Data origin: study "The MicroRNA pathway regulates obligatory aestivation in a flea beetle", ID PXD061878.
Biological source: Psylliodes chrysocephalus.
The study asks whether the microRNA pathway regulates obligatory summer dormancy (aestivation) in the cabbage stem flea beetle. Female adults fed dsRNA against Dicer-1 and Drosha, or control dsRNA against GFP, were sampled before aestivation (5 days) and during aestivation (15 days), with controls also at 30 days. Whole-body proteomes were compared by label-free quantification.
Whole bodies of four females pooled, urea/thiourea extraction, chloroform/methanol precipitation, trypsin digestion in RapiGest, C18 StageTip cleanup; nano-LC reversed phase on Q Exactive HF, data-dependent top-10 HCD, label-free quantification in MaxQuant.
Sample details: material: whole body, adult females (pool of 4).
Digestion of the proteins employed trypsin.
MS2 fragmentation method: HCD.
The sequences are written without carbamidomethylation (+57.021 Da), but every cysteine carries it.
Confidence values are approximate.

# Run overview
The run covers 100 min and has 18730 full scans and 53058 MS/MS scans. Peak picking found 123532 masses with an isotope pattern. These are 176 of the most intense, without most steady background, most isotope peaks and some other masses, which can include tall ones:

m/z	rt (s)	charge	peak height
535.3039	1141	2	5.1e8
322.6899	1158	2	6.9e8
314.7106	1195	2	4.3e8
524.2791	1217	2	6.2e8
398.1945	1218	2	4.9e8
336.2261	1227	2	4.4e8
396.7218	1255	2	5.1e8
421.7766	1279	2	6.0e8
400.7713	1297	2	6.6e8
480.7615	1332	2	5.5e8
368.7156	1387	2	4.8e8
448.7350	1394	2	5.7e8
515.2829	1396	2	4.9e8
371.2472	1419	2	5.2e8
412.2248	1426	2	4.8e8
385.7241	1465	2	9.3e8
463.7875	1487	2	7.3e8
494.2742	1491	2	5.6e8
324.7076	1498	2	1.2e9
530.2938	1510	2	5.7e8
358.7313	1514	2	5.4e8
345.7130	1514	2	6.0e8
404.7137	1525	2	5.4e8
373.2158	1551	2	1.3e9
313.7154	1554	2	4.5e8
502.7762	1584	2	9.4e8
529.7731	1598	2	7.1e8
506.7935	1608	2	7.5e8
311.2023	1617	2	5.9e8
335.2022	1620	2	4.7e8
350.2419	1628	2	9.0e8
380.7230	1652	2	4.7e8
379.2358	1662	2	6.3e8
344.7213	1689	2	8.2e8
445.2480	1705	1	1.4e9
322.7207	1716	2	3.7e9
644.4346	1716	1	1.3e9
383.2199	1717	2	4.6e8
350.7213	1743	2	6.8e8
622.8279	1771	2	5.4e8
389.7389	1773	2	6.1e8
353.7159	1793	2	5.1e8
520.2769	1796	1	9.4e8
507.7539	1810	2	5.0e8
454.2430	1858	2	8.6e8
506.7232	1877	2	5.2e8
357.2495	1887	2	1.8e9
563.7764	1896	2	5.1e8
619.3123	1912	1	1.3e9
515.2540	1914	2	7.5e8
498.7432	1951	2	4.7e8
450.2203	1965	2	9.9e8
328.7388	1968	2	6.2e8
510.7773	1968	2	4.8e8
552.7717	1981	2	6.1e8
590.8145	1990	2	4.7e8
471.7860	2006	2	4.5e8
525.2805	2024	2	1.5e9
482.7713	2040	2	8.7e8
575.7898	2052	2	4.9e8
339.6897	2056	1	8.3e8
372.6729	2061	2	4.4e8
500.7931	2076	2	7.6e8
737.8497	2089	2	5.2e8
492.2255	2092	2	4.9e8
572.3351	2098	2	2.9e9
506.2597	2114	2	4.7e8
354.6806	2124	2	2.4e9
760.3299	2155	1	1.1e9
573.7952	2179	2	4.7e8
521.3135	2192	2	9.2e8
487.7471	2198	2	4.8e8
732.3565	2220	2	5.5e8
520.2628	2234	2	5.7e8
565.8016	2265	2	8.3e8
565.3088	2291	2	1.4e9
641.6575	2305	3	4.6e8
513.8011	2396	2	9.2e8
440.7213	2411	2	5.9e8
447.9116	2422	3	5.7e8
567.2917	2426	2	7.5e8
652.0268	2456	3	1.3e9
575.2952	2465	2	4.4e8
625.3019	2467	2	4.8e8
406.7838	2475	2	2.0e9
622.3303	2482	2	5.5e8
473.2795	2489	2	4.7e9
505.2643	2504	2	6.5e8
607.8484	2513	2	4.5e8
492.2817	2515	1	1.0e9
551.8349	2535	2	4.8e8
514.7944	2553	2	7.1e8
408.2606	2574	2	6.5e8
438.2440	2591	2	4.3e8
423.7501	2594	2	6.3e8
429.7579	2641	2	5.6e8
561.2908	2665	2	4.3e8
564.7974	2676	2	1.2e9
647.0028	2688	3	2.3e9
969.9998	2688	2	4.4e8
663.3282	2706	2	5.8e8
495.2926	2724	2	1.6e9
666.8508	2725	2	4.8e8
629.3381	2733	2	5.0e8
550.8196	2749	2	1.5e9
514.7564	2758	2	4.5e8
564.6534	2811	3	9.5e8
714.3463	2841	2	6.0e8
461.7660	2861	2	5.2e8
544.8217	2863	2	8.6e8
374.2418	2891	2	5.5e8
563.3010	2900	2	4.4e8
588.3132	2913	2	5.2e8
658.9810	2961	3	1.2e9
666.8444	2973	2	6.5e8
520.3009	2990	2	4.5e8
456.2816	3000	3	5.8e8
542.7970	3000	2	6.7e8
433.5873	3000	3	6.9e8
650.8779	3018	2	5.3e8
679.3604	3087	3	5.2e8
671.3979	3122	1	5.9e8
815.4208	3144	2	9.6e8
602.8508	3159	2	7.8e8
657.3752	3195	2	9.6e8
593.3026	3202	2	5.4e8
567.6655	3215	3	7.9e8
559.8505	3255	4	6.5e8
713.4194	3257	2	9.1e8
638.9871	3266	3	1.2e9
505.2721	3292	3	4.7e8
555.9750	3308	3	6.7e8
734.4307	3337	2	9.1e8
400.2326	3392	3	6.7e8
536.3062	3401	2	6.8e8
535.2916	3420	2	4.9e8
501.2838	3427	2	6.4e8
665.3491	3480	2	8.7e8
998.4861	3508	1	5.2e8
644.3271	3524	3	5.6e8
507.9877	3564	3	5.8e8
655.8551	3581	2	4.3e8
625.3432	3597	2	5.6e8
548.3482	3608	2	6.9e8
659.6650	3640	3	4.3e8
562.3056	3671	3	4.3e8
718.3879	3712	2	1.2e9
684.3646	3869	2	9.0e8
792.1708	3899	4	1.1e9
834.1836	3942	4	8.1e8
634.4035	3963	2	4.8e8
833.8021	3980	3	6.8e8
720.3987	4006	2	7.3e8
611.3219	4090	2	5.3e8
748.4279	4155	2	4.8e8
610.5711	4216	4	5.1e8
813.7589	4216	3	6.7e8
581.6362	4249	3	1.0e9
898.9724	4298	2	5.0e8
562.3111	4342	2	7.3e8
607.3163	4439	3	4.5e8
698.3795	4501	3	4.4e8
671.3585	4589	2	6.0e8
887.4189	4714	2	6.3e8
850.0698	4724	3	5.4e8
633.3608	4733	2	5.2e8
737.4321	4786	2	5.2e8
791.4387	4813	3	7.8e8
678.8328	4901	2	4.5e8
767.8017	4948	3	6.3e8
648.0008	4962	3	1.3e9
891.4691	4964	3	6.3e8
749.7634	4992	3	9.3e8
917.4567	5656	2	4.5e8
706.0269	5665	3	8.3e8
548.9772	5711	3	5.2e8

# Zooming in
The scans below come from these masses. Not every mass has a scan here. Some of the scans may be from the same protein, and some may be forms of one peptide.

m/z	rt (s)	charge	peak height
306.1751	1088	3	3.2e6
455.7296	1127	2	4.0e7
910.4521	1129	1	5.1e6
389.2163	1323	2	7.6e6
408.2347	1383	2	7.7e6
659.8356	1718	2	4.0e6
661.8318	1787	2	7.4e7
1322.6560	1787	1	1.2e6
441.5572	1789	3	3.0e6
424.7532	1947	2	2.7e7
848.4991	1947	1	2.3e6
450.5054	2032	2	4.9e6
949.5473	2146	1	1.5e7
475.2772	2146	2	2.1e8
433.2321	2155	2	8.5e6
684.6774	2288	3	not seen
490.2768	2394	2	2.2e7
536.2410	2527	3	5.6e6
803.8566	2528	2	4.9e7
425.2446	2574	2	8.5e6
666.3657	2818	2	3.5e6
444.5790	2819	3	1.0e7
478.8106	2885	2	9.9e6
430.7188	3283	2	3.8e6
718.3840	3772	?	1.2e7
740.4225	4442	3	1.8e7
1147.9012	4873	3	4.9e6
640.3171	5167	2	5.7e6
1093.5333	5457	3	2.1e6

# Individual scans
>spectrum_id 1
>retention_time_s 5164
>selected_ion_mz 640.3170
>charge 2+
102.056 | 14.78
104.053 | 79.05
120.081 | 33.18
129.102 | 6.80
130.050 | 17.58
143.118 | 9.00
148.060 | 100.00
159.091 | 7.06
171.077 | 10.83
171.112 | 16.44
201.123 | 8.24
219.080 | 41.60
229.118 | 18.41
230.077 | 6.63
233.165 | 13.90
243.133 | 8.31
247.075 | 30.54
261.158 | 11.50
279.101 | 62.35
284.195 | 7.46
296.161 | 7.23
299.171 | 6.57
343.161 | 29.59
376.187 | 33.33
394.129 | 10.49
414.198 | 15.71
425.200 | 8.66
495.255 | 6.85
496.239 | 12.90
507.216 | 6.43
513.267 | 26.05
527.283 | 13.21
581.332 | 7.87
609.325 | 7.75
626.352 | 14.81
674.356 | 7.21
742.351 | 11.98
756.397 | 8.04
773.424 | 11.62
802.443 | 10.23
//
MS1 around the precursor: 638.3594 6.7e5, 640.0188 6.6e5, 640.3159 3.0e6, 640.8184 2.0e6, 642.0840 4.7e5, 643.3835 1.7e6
Ranked matches:
1. VALNDIFLDME (0.99)
Protein: Protein takeout (PSYICH_LOCUS9915, A0A9P0D4S7)
Peak identities: 148.060 (y1), 104.053 (immonium M), 279.101 (y2), 219.080 (int. DM-CO), 376.187 (int. DIF), 120.081 (immonium F), 247.075 (int. DM), 343.161 (int. LND), 513.267 (b5), 229.118 (int. DI), 130.050 (y1-H2O), 171.112 (b2), 414.198 (int. ALND), 626.352 (b6), 102.056 (immonium E), 233.165 (int. IF-CO), 496.239 (b5-NH3), 773.424 (b7), 261.158 (int. IF), 394.129 (y3), 143.118 (a2), 201.123 (int. DI-CO), 756.397 (b7-NH3), 609.325 (b6-NH3), 284.195 (b3), 495.255 (b5-H2O), 230.077 (int. ND), 299.171 (int. ALN), 507.216 (y4)

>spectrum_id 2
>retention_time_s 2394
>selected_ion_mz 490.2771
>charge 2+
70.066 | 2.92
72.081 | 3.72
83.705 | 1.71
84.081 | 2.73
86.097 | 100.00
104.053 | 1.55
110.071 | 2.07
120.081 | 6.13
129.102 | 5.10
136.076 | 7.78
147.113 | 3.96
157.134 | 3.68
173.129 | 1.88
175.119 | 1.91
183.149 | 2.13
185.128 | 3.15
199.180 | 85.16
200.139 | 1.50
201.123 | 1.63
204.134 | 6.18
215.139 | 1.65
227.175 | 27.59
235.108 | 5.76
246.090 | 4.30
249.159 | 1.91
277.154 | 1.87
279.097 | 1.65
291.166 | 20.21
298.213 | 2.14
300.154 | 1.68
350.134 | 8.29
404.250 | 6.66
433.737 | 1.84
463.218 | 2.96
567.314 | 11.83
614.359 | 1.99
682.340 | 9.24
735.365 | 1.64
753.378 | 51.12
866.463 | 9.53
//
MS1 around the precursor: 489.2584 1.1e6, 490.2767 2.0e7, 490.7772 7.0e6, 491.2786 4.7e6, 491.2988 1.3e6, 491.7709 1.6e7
Ranked matches:
1. LLADYLSGK (0.99)
Protein: Coatomer subunit epsilon (PSYICH_LOCUS1459, A0A9P0G326)
Peak identities: 86.097 (immonium L/I), 199.180 (a2), 753.378 (y7), 227.175 (b2), 291.166 (y3), 567.314 (y5), 866.463 (y8), 682.340 (y6), 350.134 (int. ADY), 136.076 (immonium Y), 404.250 (y4), 204.134 (y2), 129.102 (y1-H2O), 147.113 (y1), 157.134 (int. LA-CO), 185.128 (int. LA), 463.218 (int. LADY), 84.081 (immonium K-NH3), 298.213 (b3), 249.159 (int. YL-CO), 173.129 (int. LS-CO), 277.154 (int. YL), 433.737 (y8 2+), 300.154 (int. LAD), 279.097 (int. DY), 735.365 (y7-H2O), 201.123 (int. LS)

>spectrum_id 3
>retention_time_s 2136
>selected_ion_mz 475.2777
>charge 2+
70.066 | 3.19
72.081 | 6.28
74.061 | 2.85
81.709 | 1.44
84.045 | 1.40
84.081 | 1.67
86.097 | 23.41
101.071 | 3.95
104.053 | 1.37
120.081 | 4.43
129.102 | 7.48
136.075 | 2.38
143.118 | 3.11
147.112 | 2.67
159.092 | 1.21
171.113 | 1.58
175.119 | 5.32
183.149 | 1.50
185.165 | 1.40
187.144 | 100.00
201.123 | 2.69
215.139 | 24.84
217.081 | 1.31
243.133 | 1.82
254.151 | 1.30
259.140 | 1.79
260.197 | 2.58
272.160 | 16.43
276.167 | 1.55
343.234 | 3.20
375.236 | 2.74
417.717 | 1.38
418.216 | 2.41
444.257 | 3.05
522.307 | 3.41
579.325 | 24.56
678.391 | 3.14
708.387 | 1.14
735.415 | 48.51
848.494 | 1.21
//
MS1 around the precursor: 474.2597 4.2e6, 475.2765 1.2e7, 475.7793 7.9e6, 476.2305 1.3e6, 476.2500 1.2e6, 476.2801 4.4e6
Ranked matches:
1. TLGVGFVTR (0.99)
Protein: Fatty acid-binding protein, muscle (PSYICH_LOCUS9855, A0A9P0D148)
Peak identities: 187.144 (a2), 735.415 (y7), 215.139 (b2), 579.325 (y5), 86.097 (immonium L/I), 272.160 (b3), 72.081 (immonium V), 175.119 (y1), 120.081 (immonium F), 522.307 (y4), 678.391 (y6), 143.118 (int. LG-CO), 74.061 (a1), 375.236 (y3), 201.123 (int. VT), 259.140 (y2-NH3), 171.113 (int. LG), 276.167 (y2), 254.151 (b3-H2O), 848.494 (y8)

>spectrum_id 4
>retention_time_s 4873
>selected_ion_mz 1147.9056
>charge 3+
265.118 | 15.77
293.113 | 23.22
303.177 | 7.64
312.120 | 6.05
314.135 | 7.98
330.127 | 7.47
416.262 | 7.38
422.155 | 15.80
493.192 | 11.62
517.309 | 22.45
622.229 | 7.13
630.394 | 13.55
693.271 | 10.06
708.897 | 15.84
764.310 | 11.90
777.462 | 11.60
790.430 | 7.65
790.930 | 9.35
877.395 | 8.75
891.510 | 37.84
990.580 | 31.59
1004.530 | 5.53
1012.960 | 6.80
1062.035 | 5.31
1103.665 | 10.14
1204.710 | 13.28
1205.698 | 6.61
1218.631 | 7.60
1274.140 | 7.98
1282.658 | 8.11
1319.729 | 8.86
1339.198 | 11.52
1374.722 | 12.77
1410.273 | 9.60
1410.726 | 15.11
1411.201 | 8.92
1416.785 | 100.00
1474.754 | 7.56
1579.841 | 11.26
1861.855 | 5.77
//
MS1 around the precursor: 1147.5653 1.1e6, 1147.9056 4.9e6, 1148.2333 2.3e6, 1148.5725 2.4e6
Ranked matches:
1. YEEAEAALQEAIDKDANYPDTLVNFITLQR via the M+1 peak (0.99)
Protein: Coatomer subunit epsilon (PSYICH_LOCUS1459, A0A9P0G326)
Peak identities: 1416.785 (y12), 891.510 (y7), 990.580 (y8), 293.113 (b2), 517.309 (y4), 708.897 (y12 2+), 422.155 (b3), 265.118 (a2), 630.394 (y5), 1204.710 (y10), 1374.722 (y24 2+), 764.310 (b7), 493.192 (b4), 777.462 (y6), 1339.198 (y23 2+), 1579.841 (y13), 1103.665 (y9), 693.271 (b6), 790.930 (y13 2+ isotope), 1319.729 (y11), 877.395 (b8), 1282.658 (y22 2+), 314.135 (int. PDT), 1274.140 (y22-NH3 2+), 790.430 (y13 2+), 303.177 (y2), 1218.631 (y21 2+), 1474.754 (y26 2+), 330.127 (int. EEA), 416.262 (y3), 622.229 (b5), 1012.960 (b18 2+), 312.120 (int. EEA-H2O), 1861.855 (b17), 1004.530 (y17 2+), 1062.035 (y18 2+)

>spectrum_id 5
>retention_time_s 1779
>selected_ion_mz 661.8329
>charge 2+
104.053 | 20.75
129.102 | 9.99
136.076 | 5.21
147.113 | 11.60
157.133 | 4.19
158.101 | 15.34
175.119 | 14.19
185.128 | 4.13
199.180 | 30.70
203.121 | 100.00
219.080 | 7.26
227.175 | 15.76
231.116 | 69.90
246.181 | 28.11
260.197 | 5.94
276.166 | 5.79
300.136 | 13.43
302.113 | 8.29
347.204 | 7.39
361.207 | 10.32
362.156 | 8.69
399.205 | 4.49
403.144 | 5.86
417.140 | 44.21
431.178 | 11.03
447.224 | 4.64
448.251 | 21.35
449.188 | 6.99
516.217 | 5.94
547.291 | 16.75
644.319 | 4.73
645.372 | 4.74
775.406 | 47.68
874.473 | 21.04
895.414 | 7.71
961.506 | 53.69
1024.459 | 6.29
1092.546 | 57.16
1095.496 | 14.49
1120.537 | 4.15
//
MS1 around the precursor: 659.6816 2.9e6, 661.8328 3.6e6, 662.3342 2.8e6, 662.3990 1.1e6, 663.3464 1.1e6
Ranked matches:
1. MVMSVNNVTATR (0.99)
Protein: Fatty acid-binding protein, muscle (PSYICH_LOCUS9855, A0A9P0D148)
Peak identities: 203.121 (a2), 231.116 (b2), 1092.546 (y10), 961.506 (y9), 775.406 (y7), 448.251 (y4), 874.473 (y8), 104.053 (immonium M), 175.119 (y1), 431.178 (b4-H2O), 362.156 (b3), 347.204 (y3), 219.080 (int. MS), 449.188 (b4), 276.166 (y2)

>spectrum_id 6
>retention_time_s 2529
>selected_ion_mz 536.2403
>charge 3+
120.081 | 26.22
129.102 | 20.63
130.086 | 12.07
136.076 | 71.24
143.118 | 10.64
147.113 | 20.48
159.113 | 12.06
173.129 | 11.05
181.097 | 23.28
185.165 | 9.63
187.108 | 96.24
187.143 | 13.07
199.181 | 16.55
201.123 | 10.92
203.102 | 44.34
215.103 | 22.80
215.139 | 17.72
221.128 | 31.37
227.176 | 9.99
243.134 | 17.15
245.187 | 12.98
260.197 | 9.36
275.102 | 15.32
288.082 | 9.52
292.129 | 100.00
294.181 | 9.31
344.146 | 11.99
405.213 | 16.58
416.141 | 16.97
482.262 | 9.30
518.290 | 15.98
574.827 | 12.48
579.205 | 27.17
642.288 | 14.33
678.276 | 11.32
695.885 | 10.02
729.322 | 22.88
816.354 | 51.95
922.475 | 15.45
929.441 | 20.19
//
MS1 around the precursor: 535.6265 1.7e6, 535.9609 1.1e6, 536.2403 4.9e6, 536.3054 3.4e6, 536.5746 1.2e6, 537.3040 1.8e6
Ranked matches:
1. DGDQYVLSSCSTFK (0.99)
Protein: Fatty acid-binding protein, muscle (PSYICH_LOCUS9855, A0A9P0D148)
Peak identities: 136.076 (immonium Y), 816.354 (y7), 579.205 (b5), 120.081 (immonium F), 729.322 (y6), 129.102 (y1-H2O), 147.113 (y1), 929.441 (y8), 416.141 (b4), 642.288 (y5), 130.086 (y1-NH3), 678.276 (b6), 288.082 (b3), 294.181 (y2), 482.262 (y4)

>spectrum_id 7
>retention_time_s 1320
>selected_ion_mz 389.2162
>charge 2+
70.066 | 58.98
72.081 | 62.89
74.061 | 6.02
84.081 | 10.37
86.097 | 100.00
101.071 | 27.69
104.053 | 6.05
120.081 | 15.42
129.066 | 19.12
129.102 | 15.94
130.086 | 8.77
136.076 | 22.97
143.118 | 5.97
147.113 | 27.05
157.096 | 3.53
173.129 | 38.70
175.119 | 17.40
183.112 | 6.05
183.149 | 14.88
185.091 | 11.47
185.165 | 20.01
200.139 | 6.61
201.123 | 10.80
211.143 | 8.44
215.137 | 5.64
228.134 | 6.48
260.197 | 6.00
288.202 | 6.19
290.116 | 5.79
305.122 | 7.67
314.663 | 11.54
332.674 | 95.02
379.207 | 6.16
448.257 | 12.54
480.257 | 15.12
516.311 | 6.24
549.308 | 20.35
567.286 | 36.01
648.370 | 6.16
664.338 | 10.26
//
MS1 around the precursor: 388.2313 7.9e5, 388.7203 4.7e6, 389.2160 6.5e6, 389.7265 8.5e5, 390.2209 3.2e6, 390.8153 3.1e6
Ranked matches:
1. LPSTFGR (0.85)
Protein: Protein takeout (PSYICH_LOCUS9915, A0A9P0D4S7)
Peak identities: 86.097 (immonium L/I), 332.674 (y6 2+), 70.066 (immonium P), 567.286 (y5), 175.119 (y1), 120.081 (immonium F), 480.257 (y4), 183.149 (a2), 185.091 (int. PS), 664.338 (y6), 211.143 (b2), 379.207 (y3), 74.061 (immonium T), 157.096 (int. PS-CO)

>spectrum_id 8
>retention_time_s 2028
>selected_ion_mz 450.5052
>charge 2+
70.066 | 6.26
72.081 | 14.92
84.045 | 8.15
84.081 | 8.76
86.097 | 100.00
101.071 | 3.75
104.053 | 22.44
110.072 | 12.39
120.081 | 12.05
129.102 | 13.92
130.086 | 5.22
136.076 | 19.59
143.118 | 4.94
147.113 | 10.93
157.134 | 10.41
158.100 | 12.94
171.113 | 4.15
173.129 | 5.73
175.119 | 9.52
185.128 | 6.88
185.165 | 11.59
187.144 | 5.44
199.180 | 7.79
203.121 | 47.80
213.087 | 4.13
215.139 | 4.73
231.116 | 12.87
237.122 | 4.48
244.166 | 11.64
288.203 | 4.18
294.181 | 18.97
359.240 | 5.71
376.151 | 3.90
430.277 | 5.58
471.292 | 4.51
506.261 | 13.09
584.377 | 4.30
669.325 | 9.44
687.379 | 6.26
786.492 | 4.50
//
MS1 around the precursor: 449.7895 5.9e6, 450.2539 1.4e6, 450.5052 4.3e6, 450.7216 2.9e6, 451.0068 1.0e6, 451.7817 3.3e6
Ranked matches: unknown

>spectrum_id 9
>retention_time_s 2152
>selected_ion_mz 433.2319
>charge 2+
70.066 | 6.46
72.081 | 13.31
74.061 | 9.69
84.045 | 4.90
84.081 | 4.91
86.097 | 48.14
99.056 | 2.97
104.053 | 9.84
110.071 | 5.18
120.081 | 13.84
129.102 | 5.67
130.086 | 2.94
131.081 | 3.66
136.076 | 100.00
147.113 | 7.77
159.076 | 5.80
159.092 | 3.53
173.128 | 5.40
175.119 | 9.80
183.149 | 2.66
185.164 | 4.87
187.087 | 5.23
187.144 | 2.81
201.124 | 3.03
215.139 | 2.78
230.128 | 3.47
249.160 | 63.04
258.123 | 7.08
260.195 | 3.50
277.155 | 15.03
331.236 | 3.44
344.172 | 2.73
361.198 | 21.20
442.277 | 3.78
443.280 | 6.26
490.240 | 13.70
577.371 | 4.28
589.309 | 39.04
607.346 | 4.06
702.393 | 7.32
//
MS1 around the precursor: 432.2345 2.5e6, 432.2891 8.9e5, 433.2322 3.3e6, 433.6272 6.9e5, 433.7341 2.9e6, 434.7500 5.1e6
Ranked matches: unidentified

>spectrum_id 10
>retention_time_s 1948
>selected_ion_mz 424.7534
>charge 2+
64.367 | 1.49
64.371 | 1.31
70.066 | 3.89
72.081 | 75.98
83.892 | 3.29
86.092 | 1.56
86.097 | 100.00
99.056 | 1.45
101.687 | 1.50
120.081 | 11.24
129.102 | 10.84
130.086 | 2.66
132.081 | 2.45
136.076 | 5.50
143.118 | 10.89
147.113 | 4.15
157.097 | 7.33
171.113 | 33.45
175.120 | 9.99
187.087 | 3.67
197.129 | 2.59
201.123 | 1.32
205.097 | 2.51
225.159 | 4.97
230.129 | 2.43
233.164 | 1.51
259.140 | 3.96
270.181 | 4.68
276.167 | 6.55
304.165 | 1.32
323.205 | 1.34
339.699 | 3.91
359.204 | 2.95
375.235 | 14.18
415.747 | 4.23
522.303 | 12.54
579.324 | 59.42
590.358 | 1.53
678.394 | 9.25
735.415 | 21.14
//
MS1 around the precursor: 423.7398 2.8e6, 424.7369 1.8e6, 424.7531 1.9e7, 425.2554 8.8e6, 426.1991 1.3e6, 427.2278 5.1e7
Against scan 3, the neutral mass is about 101.05 Da lighter. Shared peaks include that scan's y1, y2, y3, y4, y5, y6 and y7. Shifted by that mass: scan 3's b3 to 171.113 (b2 here).
Ranked matches:
1. LGVGFVTR (0.99)
Protein: Fatty acid-binding protein, muscle (PSYICH_LOCUS9855, A0A9P0D148)
Peak identities: 86.097 (immonium L/I), 72.081 (immonium V), 579.324 (y5), 171.113 (b2), 735.415 (y7), 375.235 (y3), 522.303 (y4), 120.081 (immonium F), 143.118 (a2), 129.102 (int. GV-CO), 175.120 (y1), 678.394 (y6), 157.097 (int. GV), 276.167 (y2), 270.181 (b3), 415.747 (p-H2O 2+), 259.140 (y2-NH3), 339.699 (y6 2+), 359.204 (y7-H2O 2+), 205.097 (int. GF), 201.123 (int. VT), 304.165 (int. VGF)

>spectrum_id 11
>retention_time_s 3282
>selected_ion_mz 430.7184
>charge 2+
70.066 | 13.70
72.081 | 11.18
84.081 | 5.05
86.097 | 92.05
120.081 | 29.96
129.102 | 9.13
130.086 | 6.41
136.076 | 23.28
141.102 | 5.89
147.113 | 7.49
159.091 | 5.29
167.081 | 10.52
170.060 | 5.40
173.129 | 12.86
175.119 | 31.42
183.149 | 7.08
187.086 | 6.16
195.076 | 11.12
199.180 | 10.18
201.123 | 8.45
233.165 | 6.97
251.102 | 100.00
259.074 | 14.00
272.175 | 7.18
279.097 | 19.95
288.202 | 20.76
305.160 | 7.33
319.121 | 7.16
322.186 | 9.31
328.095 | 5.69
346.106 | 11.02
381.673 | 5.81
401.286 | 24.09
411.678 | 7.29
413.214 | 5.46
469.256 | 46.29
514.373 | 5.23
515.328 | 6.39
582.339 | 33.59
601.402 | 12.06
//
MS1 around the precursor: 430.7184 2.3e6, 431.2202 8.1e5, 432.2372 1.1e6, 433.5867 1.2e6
Ranked matches:
1. [-17.0265]-QM[+15.9949]SNLLR (0.80)
Protein: Uncharacterized protein (PSYICH_LOCUS10705, A0A9P0CWJ7), if the peptide is right
Peak identities: 86.097 (immonium L/I), 175.119 (y1), 401.286 (y3), 288.202 (y2), 259.074 (b2), 195.076 (b2-CH4SO), 346.106 (b3), 515.328 (y4), 328.095 (b3-H2O)

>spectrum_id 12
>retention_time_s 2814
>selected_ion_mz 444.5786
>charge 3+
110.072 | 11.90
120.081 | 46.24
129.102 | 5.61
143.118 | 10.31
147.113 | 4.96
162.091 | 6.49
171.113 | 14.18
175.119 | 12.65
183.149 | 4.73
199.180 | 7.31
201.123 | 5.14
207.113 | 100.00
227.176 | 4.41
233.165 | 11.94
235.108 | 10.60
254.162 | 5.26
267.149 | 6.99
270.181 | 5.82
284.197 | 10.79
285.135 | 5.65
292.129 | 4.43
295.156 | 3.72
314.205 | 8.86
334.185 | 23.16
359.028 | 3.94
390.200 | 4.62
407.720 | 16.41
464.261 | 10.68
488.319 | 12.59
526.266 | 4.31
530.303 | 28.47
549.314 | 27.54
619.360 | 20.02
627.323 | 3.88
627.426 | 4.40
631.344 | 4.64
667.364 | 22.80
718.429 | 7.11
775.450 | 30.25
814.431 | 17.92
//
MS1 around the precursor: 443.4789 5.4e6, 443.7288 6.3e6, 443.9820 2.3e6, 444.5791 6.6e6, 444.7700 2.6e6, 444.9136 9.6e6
Ranked matches:
1. SFGLIFHGLANR (0.99)
Protein: Protein takeout (PSYICH_LOCUS9915, A0A9P0D4S7)
Peak identities: 207.113 (a2), 120.081 (immonium F), 530.303 (y5), 549.314 (y10 2+), 334.185 (y6 2+), 667.364 (y6), 814.431 (y7), 407.720 (y7 2+), 175.119 (y1), 110.072 (immonium H), 284.197 (int. GLI), 464.261 (y8 2+), 235.108 (b2), 199.180 (int. LI-CO), 285.135 (int. FH), 292.129 (b3), 227.176 (int. LI)
Probably mixed in: IGVMSLIR [z=2] - 171.113 (b2), 270.181 (b3), 488.319 (y4), 619.360 (y5), 718.429 (y6), 775.450 (y7)

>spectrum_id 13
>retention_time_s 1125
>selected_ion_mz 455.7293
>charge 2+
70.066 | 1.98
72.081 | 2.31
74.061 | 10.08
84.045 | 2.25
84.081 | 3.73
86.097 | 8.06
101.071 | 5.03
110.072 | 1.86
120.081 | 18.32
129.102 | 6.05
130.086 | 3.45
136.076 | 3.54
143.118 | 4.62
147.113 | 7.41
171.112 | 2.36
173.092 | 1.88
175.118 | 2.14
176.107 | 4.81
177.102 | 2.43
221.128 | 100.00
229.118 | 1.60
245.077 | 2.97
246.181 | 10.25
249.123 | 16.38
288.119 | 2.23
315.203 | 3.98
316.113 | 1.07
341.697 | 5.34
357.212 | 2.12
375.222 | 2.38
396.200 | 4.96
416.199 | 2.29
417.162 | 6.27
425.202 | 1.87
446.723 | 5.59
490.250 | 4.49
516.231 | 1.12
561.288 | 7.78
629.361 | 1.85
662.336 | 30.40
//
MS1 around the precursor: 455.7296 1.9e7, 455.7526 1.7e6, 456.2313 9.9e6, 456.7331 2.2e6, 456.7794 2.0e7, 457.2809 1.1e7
Ranked matches:
1. TFTADEVK (0.99)
Protein: Fatty acid-binding protein, muscle (PSYICH_LOCUS9855, A0A9P0D148)
Peak identities: 221.128 (a2), 662.336 (y6), 120.081 (immonium F), 249.123 (b2), 246.181 (y2), 74.061 (a1), 561.288 (y5), 147.113 (y1), 417.162 (int. TADE), 129.102 (y1-H2O), 446.723 (p-H2O 2+), 396.200 (y7-H2O 2+), 490.250 (y4), 84.081 (immonium K-NH3), 130.086 (y1-NH3), 245.077 (int. DE), 375.222 (y3), 72.081 (immonium V), 84.045 (immonium E-H2O), 288.119 (int. TAD), 357.212 (y3-H2O), 173.092 (int. TA), 229.118 (int. EV), 316.113 (int. ADE)

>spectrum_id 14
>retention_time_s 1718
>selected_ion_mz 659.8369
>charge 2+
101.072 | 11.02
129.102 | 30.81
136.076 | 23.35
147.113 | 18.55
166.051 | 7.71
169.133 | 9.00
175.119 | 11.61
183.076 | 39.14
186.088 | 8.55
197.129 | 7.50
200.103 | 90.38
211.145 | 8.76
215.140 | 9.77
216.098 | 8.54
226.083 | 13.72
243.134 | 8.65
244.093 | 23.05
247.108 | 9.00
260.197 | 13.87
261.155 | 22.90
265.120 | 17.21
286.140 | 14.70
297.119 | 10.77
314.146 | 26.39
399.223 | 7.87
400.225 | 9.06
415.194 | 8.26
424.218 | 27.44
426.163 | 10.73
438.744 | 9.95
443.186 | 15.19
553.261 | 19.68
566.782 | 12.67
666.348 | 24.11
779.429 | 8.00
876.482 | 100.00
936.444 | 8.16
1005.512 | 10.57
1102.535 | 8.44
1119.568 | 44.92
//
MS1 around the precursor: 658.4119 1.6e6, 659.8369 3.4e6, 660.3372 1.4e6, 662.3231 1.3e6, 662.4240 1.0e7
Ranked matches:
1. AQNEPILEYGGK (0.99)
Protein: Lysosomal Pro-X carboxypeptidase (PSYICH_LOCUS5281, A0A9P0CR01)
Peak identities: 876.482 (y8), 200.103 (b2), 1119.568 (y10), 183.076 (b2-NH3), 129.102 (y1-H2O), 424.218 (y4), 314.146 (b3), 666.348 (y6), 136.076 (immonium Y), 244.093 (int. NE), 261.155 (y3), 553.261 (y5), 147.113 (y1), 443.186 (b4), 226.083 (int. NE-H2O), 101.072 (immonium Q), 297.119 (b3-NH3), 426.163 (b4-NH3), 438.744 (y8 2+), 215.140 (int. LE-CO), 211.145 (int. PI), 243.134 (int. LE), 216.098 (int. NE-CO), 1102.535 (y10-NH3), 415.194 (a4), 779.429 (y7)

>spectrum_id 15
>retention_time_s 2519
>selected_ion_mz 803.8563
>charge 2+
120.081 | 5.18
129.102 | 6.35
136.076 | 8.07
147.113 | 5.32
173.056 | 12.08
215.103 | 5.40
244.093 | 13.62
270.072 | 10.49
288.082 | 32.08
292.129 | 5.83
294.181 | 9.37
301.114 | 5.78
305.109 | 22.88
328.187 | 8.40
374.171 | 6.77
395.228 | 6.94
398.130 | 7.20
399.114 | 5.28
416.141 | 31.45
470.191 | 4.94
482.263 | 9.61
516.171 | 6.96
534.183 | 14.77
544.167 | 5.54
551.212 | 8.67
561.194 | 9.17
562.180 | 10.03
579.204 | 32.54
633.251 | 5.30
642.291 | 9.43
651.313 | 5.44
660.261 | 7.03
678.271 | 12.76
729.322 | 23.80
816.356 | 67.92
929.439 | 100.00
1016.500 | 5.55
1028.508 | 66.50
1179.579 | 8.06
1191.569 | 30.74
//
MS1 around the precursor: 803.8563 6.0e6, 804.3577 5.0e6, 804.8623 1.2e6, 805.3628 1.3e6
Same neutral mass as scan 6, at another charge and at about the same time. The peaks in common include scan 6's b6, y1, y2, y4, y5, y6, y7 and y8.
Ranked matches:
1. DGDQYVLSSCSTFK (0.99)
Protein: Fatty acid-binding protein, muscle (PSYICH_LOCUS9855, A0A9P0D148)
Peak identities: 929.439 (y8), 816.356 (y7), 1028.508 (y9), 579.204 (b5), 288.082 (b3), 416.141 (b4), 1191.569 (y10), 729.322 (y6), 244.093 (int. DQ), 678.271 (b6), 173.056 (b2), 270.072 (b3-H2O), 562.180 (b5-NH3), 482.263 (y4), 642.291 (y5), 294.181 (y2), 561.194 (b5-H2O), 551.212 (a5), 136.076 (immonium Y), 398.130 (b4-H2O), 660.261 (b6-H2O), 395.228 (y3), 129.102 (y1-H2O), 292.129 (int. QY), 301.114 (int. GDQ), 651.313 (y11-H2O 2+), 147.113 (y1), 399.114 (b4-NH3), 120.081 (immonium F)

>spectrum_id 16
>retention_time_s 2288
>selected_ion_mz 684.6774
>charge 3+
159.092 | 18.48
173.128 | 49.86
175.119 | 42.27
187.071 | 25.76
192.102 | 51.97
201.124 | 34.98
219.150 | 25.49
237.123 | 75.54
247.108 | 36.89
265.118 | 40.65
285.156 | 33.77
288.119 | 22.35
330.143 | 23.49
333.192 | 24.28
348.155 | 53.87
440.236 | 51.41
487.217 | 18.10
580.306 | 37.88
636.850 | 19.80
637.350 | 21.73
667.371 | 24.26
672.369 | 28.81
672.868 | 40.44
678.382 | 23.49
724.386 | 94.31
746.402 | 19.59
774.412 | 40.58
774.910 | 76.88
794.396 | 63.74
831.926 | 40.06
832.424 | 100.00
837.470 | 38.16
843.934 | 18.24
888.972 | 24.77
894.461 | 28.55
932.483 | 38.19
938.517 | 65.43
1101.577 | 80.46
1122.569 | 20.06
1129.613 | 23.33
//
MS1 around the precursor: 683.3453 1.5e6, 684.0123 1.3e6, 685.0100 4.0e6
Ranked matches:
1. YTTVGESNVYTLGNIGAHR (0.99)
Protein: Winged helix-turn-helix domain-containing protein (PSYICH_LOCUS12359, A0A9P0GDE2)
Peak identities: 724.386 (y7), 1101.577 (y10), 237.123 (a2), 938.517 (y9), 794.396 (y15 2+), 348.155 (b3-H2O), 440.236 (y4), 173.128 (int. TV-CO), 175.119 (y1), 265.118 (b2), 837.470 (y8), 247.108 (b2-H2O), 201.124 (int. TV), 285.156 (int. LGN), 894.461 (y17 2+), 187.071 (int. GE), 667.371 (y6), 843.934 (y16 2+)

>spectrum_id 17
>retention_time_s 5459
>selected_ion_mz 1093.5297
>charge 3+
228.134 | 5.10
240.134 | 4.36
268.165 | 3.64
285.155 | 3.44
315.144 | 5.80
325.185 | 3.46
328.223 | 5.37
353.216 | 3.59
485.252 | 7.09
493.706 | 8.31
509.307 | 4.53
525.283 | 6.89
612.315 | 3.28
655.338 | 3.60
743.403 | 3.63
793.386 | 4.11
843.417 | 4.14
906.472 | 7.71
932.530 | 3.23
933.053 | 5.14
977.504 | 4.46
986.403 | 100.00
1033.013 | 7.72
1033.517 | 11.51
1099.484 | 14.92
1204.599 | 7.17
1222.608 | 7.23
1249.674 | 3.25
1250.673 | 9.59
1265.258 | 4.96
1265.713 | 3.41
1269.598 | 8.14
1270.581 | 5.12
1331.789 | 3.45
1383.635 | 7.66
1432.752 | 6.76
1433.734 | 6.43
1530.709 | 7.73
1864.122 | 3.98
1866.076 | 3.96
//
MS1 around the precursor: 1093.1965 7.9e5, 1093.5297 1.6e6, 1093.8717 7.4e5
Ranked matches:
1. YPASVFGAIASSAPIWQFNGLIPCEDFYR via the M+2 peak (0.75)
2. YPASVFGAIASSAPIWQ[+0.9840]FNGLIPCEDFYR via the M+1 peak (0.10)
The extra dalton could be deamidation or an isotope peak.
Protein: Lysosomal Pro-X carboxypeptidase (PSYICH_LOCUS5281, A0A9P0CR01)
Peak identities (top candidate): 986.403 (y7), 1099.484 (y8), 493.706 (y7 2+), 1269.598 (y10), 1530.709 (y12), 906.472 (b9), 1383.635 (y11), 1222.608 (b13), 1204.599 (b13-H2O), 485.252 (y3), 525.283 (int. PIWQ), 1432.752 (b15), 315.144 (int. WQ), 977.504 (b10), 793.386 (b8), 285.155 (int. NGL)

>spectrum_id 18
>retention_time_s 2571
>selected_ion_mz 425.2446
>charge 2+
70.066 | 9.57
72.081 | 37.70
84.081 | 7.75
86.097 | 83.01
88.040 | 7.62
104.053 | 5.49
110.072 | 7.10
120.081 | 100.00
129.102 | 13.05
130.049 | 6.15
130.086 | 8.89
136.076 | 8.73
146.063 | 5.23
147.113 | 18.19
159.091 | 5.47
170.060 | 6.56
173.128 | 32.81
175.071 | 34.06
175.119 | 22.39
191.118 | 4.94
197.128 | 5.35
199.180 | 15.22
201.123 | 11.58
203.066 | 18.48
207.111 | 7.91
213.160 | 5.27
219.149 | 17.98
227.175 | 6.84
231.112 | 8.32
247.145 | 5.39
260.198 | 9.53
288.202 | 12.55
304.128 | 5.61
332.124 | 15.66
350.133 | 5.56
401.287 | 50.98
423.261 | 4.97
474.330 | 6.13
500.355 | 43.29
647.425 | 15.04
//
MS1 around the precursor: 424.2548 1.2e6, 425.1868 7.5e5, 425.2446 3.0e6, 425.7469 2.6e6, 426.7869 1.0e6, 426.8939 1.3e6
Ranked matches:
1. DSFVIIR (0.98)
Protein: Winged helix-turn-helix domain-containing protein (PSYICH_LOCUS12359, A0A9P0GDE2)
Peak identities: 120.081 (immonium F), 86.097 (immonium L/I), 401.287 (y3), 500.355 (y4), 72.081 (immonium V), 175.071 (a2), 175.119 (y1), 203.066 (b2), 219.149 (int. FV-CO), 332.124 (b3-H2O), 199.180 (int. II-CO), 647.425 (y5), 288.202 (y2), 88.040 (a1), 227.175 (int. II), 350.133 (b3), 247.145 (int. FV), 213.160 (int. VI)

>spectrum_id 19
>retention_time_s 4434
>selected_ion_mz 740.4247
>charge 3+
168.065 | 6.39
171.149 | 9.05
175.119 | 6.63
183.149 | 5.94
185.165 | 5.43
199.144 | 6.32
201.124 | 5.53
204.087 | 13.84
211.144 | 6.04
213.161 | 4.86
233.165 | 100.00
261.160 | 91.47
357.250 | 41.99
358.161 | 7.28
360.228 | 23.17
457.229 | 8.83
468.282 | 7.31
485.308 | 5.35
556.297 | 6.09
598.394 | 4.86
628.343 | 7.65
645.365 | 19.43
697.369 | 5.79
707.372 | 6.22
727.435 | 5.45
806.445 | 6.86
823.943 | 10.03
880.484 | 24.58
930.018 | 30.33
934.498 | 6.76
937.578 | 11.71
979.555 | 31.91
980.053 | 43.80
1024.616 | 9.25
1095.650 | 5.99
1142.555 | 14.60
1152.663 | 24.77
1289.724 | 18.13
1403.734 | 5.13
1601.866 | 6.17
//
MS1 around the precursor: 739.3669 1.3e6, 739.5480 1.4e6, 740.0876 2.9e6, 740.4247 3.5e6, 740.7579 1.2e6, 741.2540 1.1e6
Ranked matches:
1. FLVVLDEIHGASPIEIQPLK via the M+1 peak (0.99)
Protein: Coatomer subunit epsilon (PSYICH_LOCUS1459, A0A9P0G326)
Peak identities: 233.165 (a2), 261.160 (b2), 980.053 (y18 2+ isotope), 357.250 (y3), 979.555 (y18 2+), 930.018 (y17 2+), 1152.663 (y11), 880.484 (y16 2+), 360.228 (b3), 645.365 (y12 2+), 1289.724 (y12), 937.578 (y8), 823.943 (y15 2+), 171.149 (int. VV-CO), 457.229 (int. VLDE), 468.282 (y4-NH3), 358.161 (int. LDE), 199.144 (int. VV), 211.144 (int. PI), 1095.650 (y10), 183.149 (int. PI-CO), 727.435 (y6), 185.165 (int. LV-CO), 485.308 (y4), 213.161 (int. LV), 598.394 (y5)

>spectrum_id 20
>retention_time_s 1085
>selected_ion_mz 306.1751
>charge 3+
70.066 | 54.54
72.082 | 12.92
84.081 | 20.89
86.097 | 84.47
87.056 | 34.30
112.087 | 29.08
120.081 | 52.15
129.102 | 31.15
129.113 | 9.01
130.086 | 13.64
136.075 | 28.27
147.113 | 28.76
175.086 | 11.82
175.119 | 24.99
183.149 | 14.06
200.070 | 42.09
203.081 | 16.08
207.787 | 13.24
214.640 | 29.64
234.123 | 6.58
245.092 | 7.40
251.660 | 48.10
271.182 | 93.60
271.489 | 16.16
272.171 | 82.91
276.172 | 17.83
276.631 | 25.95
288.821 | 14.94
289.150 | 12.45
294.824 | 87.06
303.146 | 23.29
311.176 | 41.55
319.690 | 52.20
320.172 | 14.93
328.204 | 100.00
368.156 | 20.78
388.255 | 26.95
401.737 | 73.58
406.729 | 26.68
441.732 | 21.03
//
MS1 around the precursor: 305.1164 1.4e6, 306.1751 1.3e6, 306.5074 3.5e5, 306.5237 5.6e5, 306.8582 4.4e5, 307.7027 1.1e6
Ranked matches:
1. NFNIRPR (0.99)
Protein: Lysosomal Pro-X carboxypeptidase (PSYICH_LOCUS5281, A0A9P0CR01)
Peak identities: 328.204 (y5 2+), 271.182 (y4 2+), 86.097 (immonium L/I), 272.171 (y2), 401.737 (y6 2+), 70.066 (immonium P), 319.690 (y5-NH3 2+), 120.081 (immonium F), 87.056 (a1), 214.640 (y3 2+), 112.087 (immonium R-NH3), 175.119 (y1), 129.113 (immonium R), 245.092 (b2-NH3), 234.123 (a2)

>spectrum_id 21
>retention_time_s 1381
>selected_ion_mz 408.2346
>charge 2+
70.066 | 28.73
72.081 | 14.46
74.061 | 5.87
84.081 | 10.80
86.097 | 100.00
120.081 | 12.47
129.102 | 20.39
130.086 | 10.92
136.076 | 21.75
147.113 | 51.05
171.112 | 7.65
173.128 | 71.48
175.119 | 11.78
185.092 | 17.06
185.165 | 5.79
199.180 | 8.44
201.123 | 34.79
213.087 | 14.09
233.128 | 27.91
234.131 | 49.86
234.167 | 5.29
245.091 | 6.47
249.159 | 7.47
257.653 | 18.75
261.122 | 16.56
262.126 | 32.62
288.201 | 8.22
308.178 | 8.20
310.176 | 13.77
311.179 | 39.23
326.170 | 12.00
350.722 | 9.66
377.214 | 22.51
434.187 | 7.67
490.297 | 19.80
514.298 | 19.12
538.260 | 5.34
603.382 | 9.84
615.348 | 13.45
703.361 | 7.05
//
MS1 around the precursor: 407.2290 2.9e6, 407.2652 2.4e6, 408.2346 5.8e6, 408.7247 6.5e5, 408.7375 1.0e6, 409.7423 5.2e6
Ranked matches:
1. DPLITTR (0.75)
2. SITPELR (0.20)
The evidence is split between these peptides.
Peak identities (top candidate): 86.097 (immonium L/I), 70.066 (immonium P), 377.214 (y3), 490.297 (y4), 185.092 (a2), 213.087 (b2), 326.170 (b3), 175.119 (y1), 603.382 (y5), 350.722 (y6 2+), 74.061 (immonium T)

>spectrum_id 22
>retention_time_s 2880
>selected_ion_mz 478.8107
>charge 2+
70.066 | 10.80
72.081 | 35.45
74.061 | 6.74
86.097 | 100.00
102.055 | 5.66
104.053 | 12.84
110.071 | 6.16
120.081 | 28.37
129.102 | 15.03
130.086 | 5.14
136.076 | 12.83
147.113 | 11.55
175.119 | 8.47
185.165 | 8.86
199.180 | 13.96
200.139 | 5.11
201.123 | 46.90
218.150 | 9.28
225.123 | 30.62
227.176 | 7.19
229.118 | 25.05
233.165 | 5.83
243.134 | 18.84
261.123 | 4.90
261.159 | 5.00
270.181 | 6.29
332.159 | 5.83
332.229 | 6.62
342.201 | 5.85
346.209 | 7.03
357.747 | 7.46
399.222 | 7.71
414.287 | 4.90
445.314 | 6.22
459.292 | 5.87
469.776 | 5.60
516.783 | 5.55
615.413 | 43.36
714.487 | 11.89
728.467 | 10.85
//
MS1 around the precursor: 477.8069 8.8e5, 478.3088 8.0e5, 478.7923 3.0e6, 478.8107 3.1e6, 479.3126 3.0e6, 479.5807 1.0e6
Ranked matches:
1. [+42.0106]-SLVGILGKK (0.99)
Protein: Fatty acid-binding protein, muscle (PSYICH_LOCUS9855, A0A9P0D148)
Peak identities: 86.097 (immonium L/I), 615.413 (y6), 72.081 (immonium V), 225.123 (b2-H2O), 243.134 (b2), 129.102 (y1-H2O), 199.180 (int. IL-CO), 714.487 (y7), 147.113 (y1), 399.222 (b4), 357.747 (y7 2+), 227.176 (int. IL), 332.229 (y3), 270.181 (int. LVG), 445.314 (y4), 342.201 (b3), 102.055 (a1), 130.086 (y1-NH3), 414.287 (y8 2+)

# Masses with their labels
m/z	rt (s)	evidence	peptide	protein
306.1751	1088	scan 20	NFNIRPR	Lysosomal Pro-X carboxypeptidase (A0A9P0CR01)
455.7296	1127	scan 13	TFTADEVK	Fatty acid-binding protein, muscle (A0A9P0D148)
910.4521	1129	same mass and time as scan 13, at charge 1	TFTADEVK	Fatty acid-binding protein, muscle (A0A9P0D148)
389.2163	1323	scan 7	LPSTFGR	Protein takeout (A0A9P0D4S7)
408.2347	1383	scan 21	DPLITTR (uncertain)	-
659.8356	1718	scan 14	AQNEPILEYGGK	Lysosomal Pro-X carboxypeptidase (A0A9P0CR01)
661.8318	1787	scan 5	MVMSVNNVTATR	Fatty acid-binding protein, muscle (A0A9P0D148)
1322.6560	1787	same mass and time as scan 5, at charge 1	MVMSVNNVTATR	Fatty acid-binding protein, muscle (A0A9P0D148)
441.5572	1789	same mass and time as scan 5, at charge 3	MVMSVNNVTATR	Fatty acid-binding protein, muscle (A0A9P0D148)
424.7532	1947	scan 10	LGVGFVTR	Fatty acid-binding protein, muscle (A0A9P0D148)
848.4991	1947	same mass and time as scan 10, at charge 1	LGVGFVTR	Fatty acid-binding protein, muscle (A0A9P0D148)
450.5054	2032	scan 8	unknown	-
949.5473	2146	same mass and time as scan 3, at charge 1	TLGVGFVTR	Fatty acid-binding protein, muscle (A0A9P0D148)
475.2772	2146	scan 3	TLGVGFVTR	Fatty acid-binding protein, muscle (A0A9P0D148)
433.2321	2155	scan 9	unknown	-
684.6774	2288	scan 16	YTTVGESNVYTLGNIGAHR	Winged helix-turn-helix domain-containing protein (A0A9P0GDE2)
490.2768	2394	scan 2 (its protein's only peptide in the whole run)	LLADYLSGK	Coatomer subunit epsilon (A0A9P0G326) (rests on one peptide)
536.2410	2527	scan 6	DGDQYVLSSCSTFK	Fatty acid-binding protein, muscle (A0A9P0D148)
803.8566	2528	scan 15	DGDQYVLSSCSTFK	Fatty acid-binding protein, muscle (A0A9P0D148)
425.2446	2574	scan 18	DSFVIIR	Winged helix-turn-helix domain-containing protein (A0A9P0GDE2)
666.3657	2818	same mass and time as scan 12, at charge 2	SFGLIFHGLANR	Protein takeout (A0A9P0D4S7)
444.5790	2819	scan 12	SFGLIFHGLANR	Protein takeout (A0A9P0D4S7)
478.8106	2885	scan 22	[+42.0106]-SLVGILGKK	Fatty acid-binding protein, muscle (A0A9P0D148)
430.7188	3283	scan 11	[-17.0265]-QM[+15.9949]SNLLR (uncertain)	Uncharacterized protein (A0A9P0CWJ7), if the peptide is right
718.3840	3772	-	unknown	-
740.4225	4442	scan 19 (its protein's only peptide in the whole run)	FLVVLDEIHGASPIEIQPLK via the M+1 peak	Coatomer subunit epsilon (A0A9P0G326) (rests on one peptide)
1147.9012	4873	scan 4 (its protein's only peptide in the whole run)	YEEAEAALQEAIDKDANYPDTLVNFITLQR via the M+1 peak	Coatomer subunit epsilon (A0A9P0G326) (rests on one peptide)
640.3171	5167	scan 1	VALNDIFLDME	Protein takeout (A0A9P0D4S7)
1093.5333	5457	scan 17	YPASVFGAIASSAPIWQFNGLIPCEDFYR via the M+2 peak (uncertain)	Lysosomal Pro-X carboxypeptidase (A0A9P0CR01)

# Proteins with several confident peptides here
- Scans 1, 7 and 12: 3 peptides of Protein takeout (PSYICH_LOCUS9915, A0A9P0D4S7). These scans cover residues 24-30, 225-236 and 241-251 of its 251 residues.
- Scans 2, 4 and 19: 3 peptides of Coatomer subunit epsilon (PSYICH_LOCUS1459, A0A9P0G326). These scans cover residues 75-103 and 239-268 of its 320 residues.
- Scans 3, 5, 6, 10, 13, 15 and 22: 6 peptides of Fatty acid-binding protein, muscle (PSYICH_LOCUS9855, A0A9P0D148). These scans cover residues 2-10, 25-33, 48-61 and 111-130 of its 136 residues.
- Scans 14, 17 and 20: 3 peptides of Lysosomal Pro-X carboxypeptidase (PSYICH_LOCUS5281, A0A9P0CR01). These scans cover residues 170-198 and 375-393 of its 478 residues.
- Scans 16 and 18: 2 peptides of Winged helix-turn-helix domain-containing protein (PSYICH_LOCUS12359, A0A9P0GDE2). These scans cover residues 288-306 and 534-540 of its 575 residues.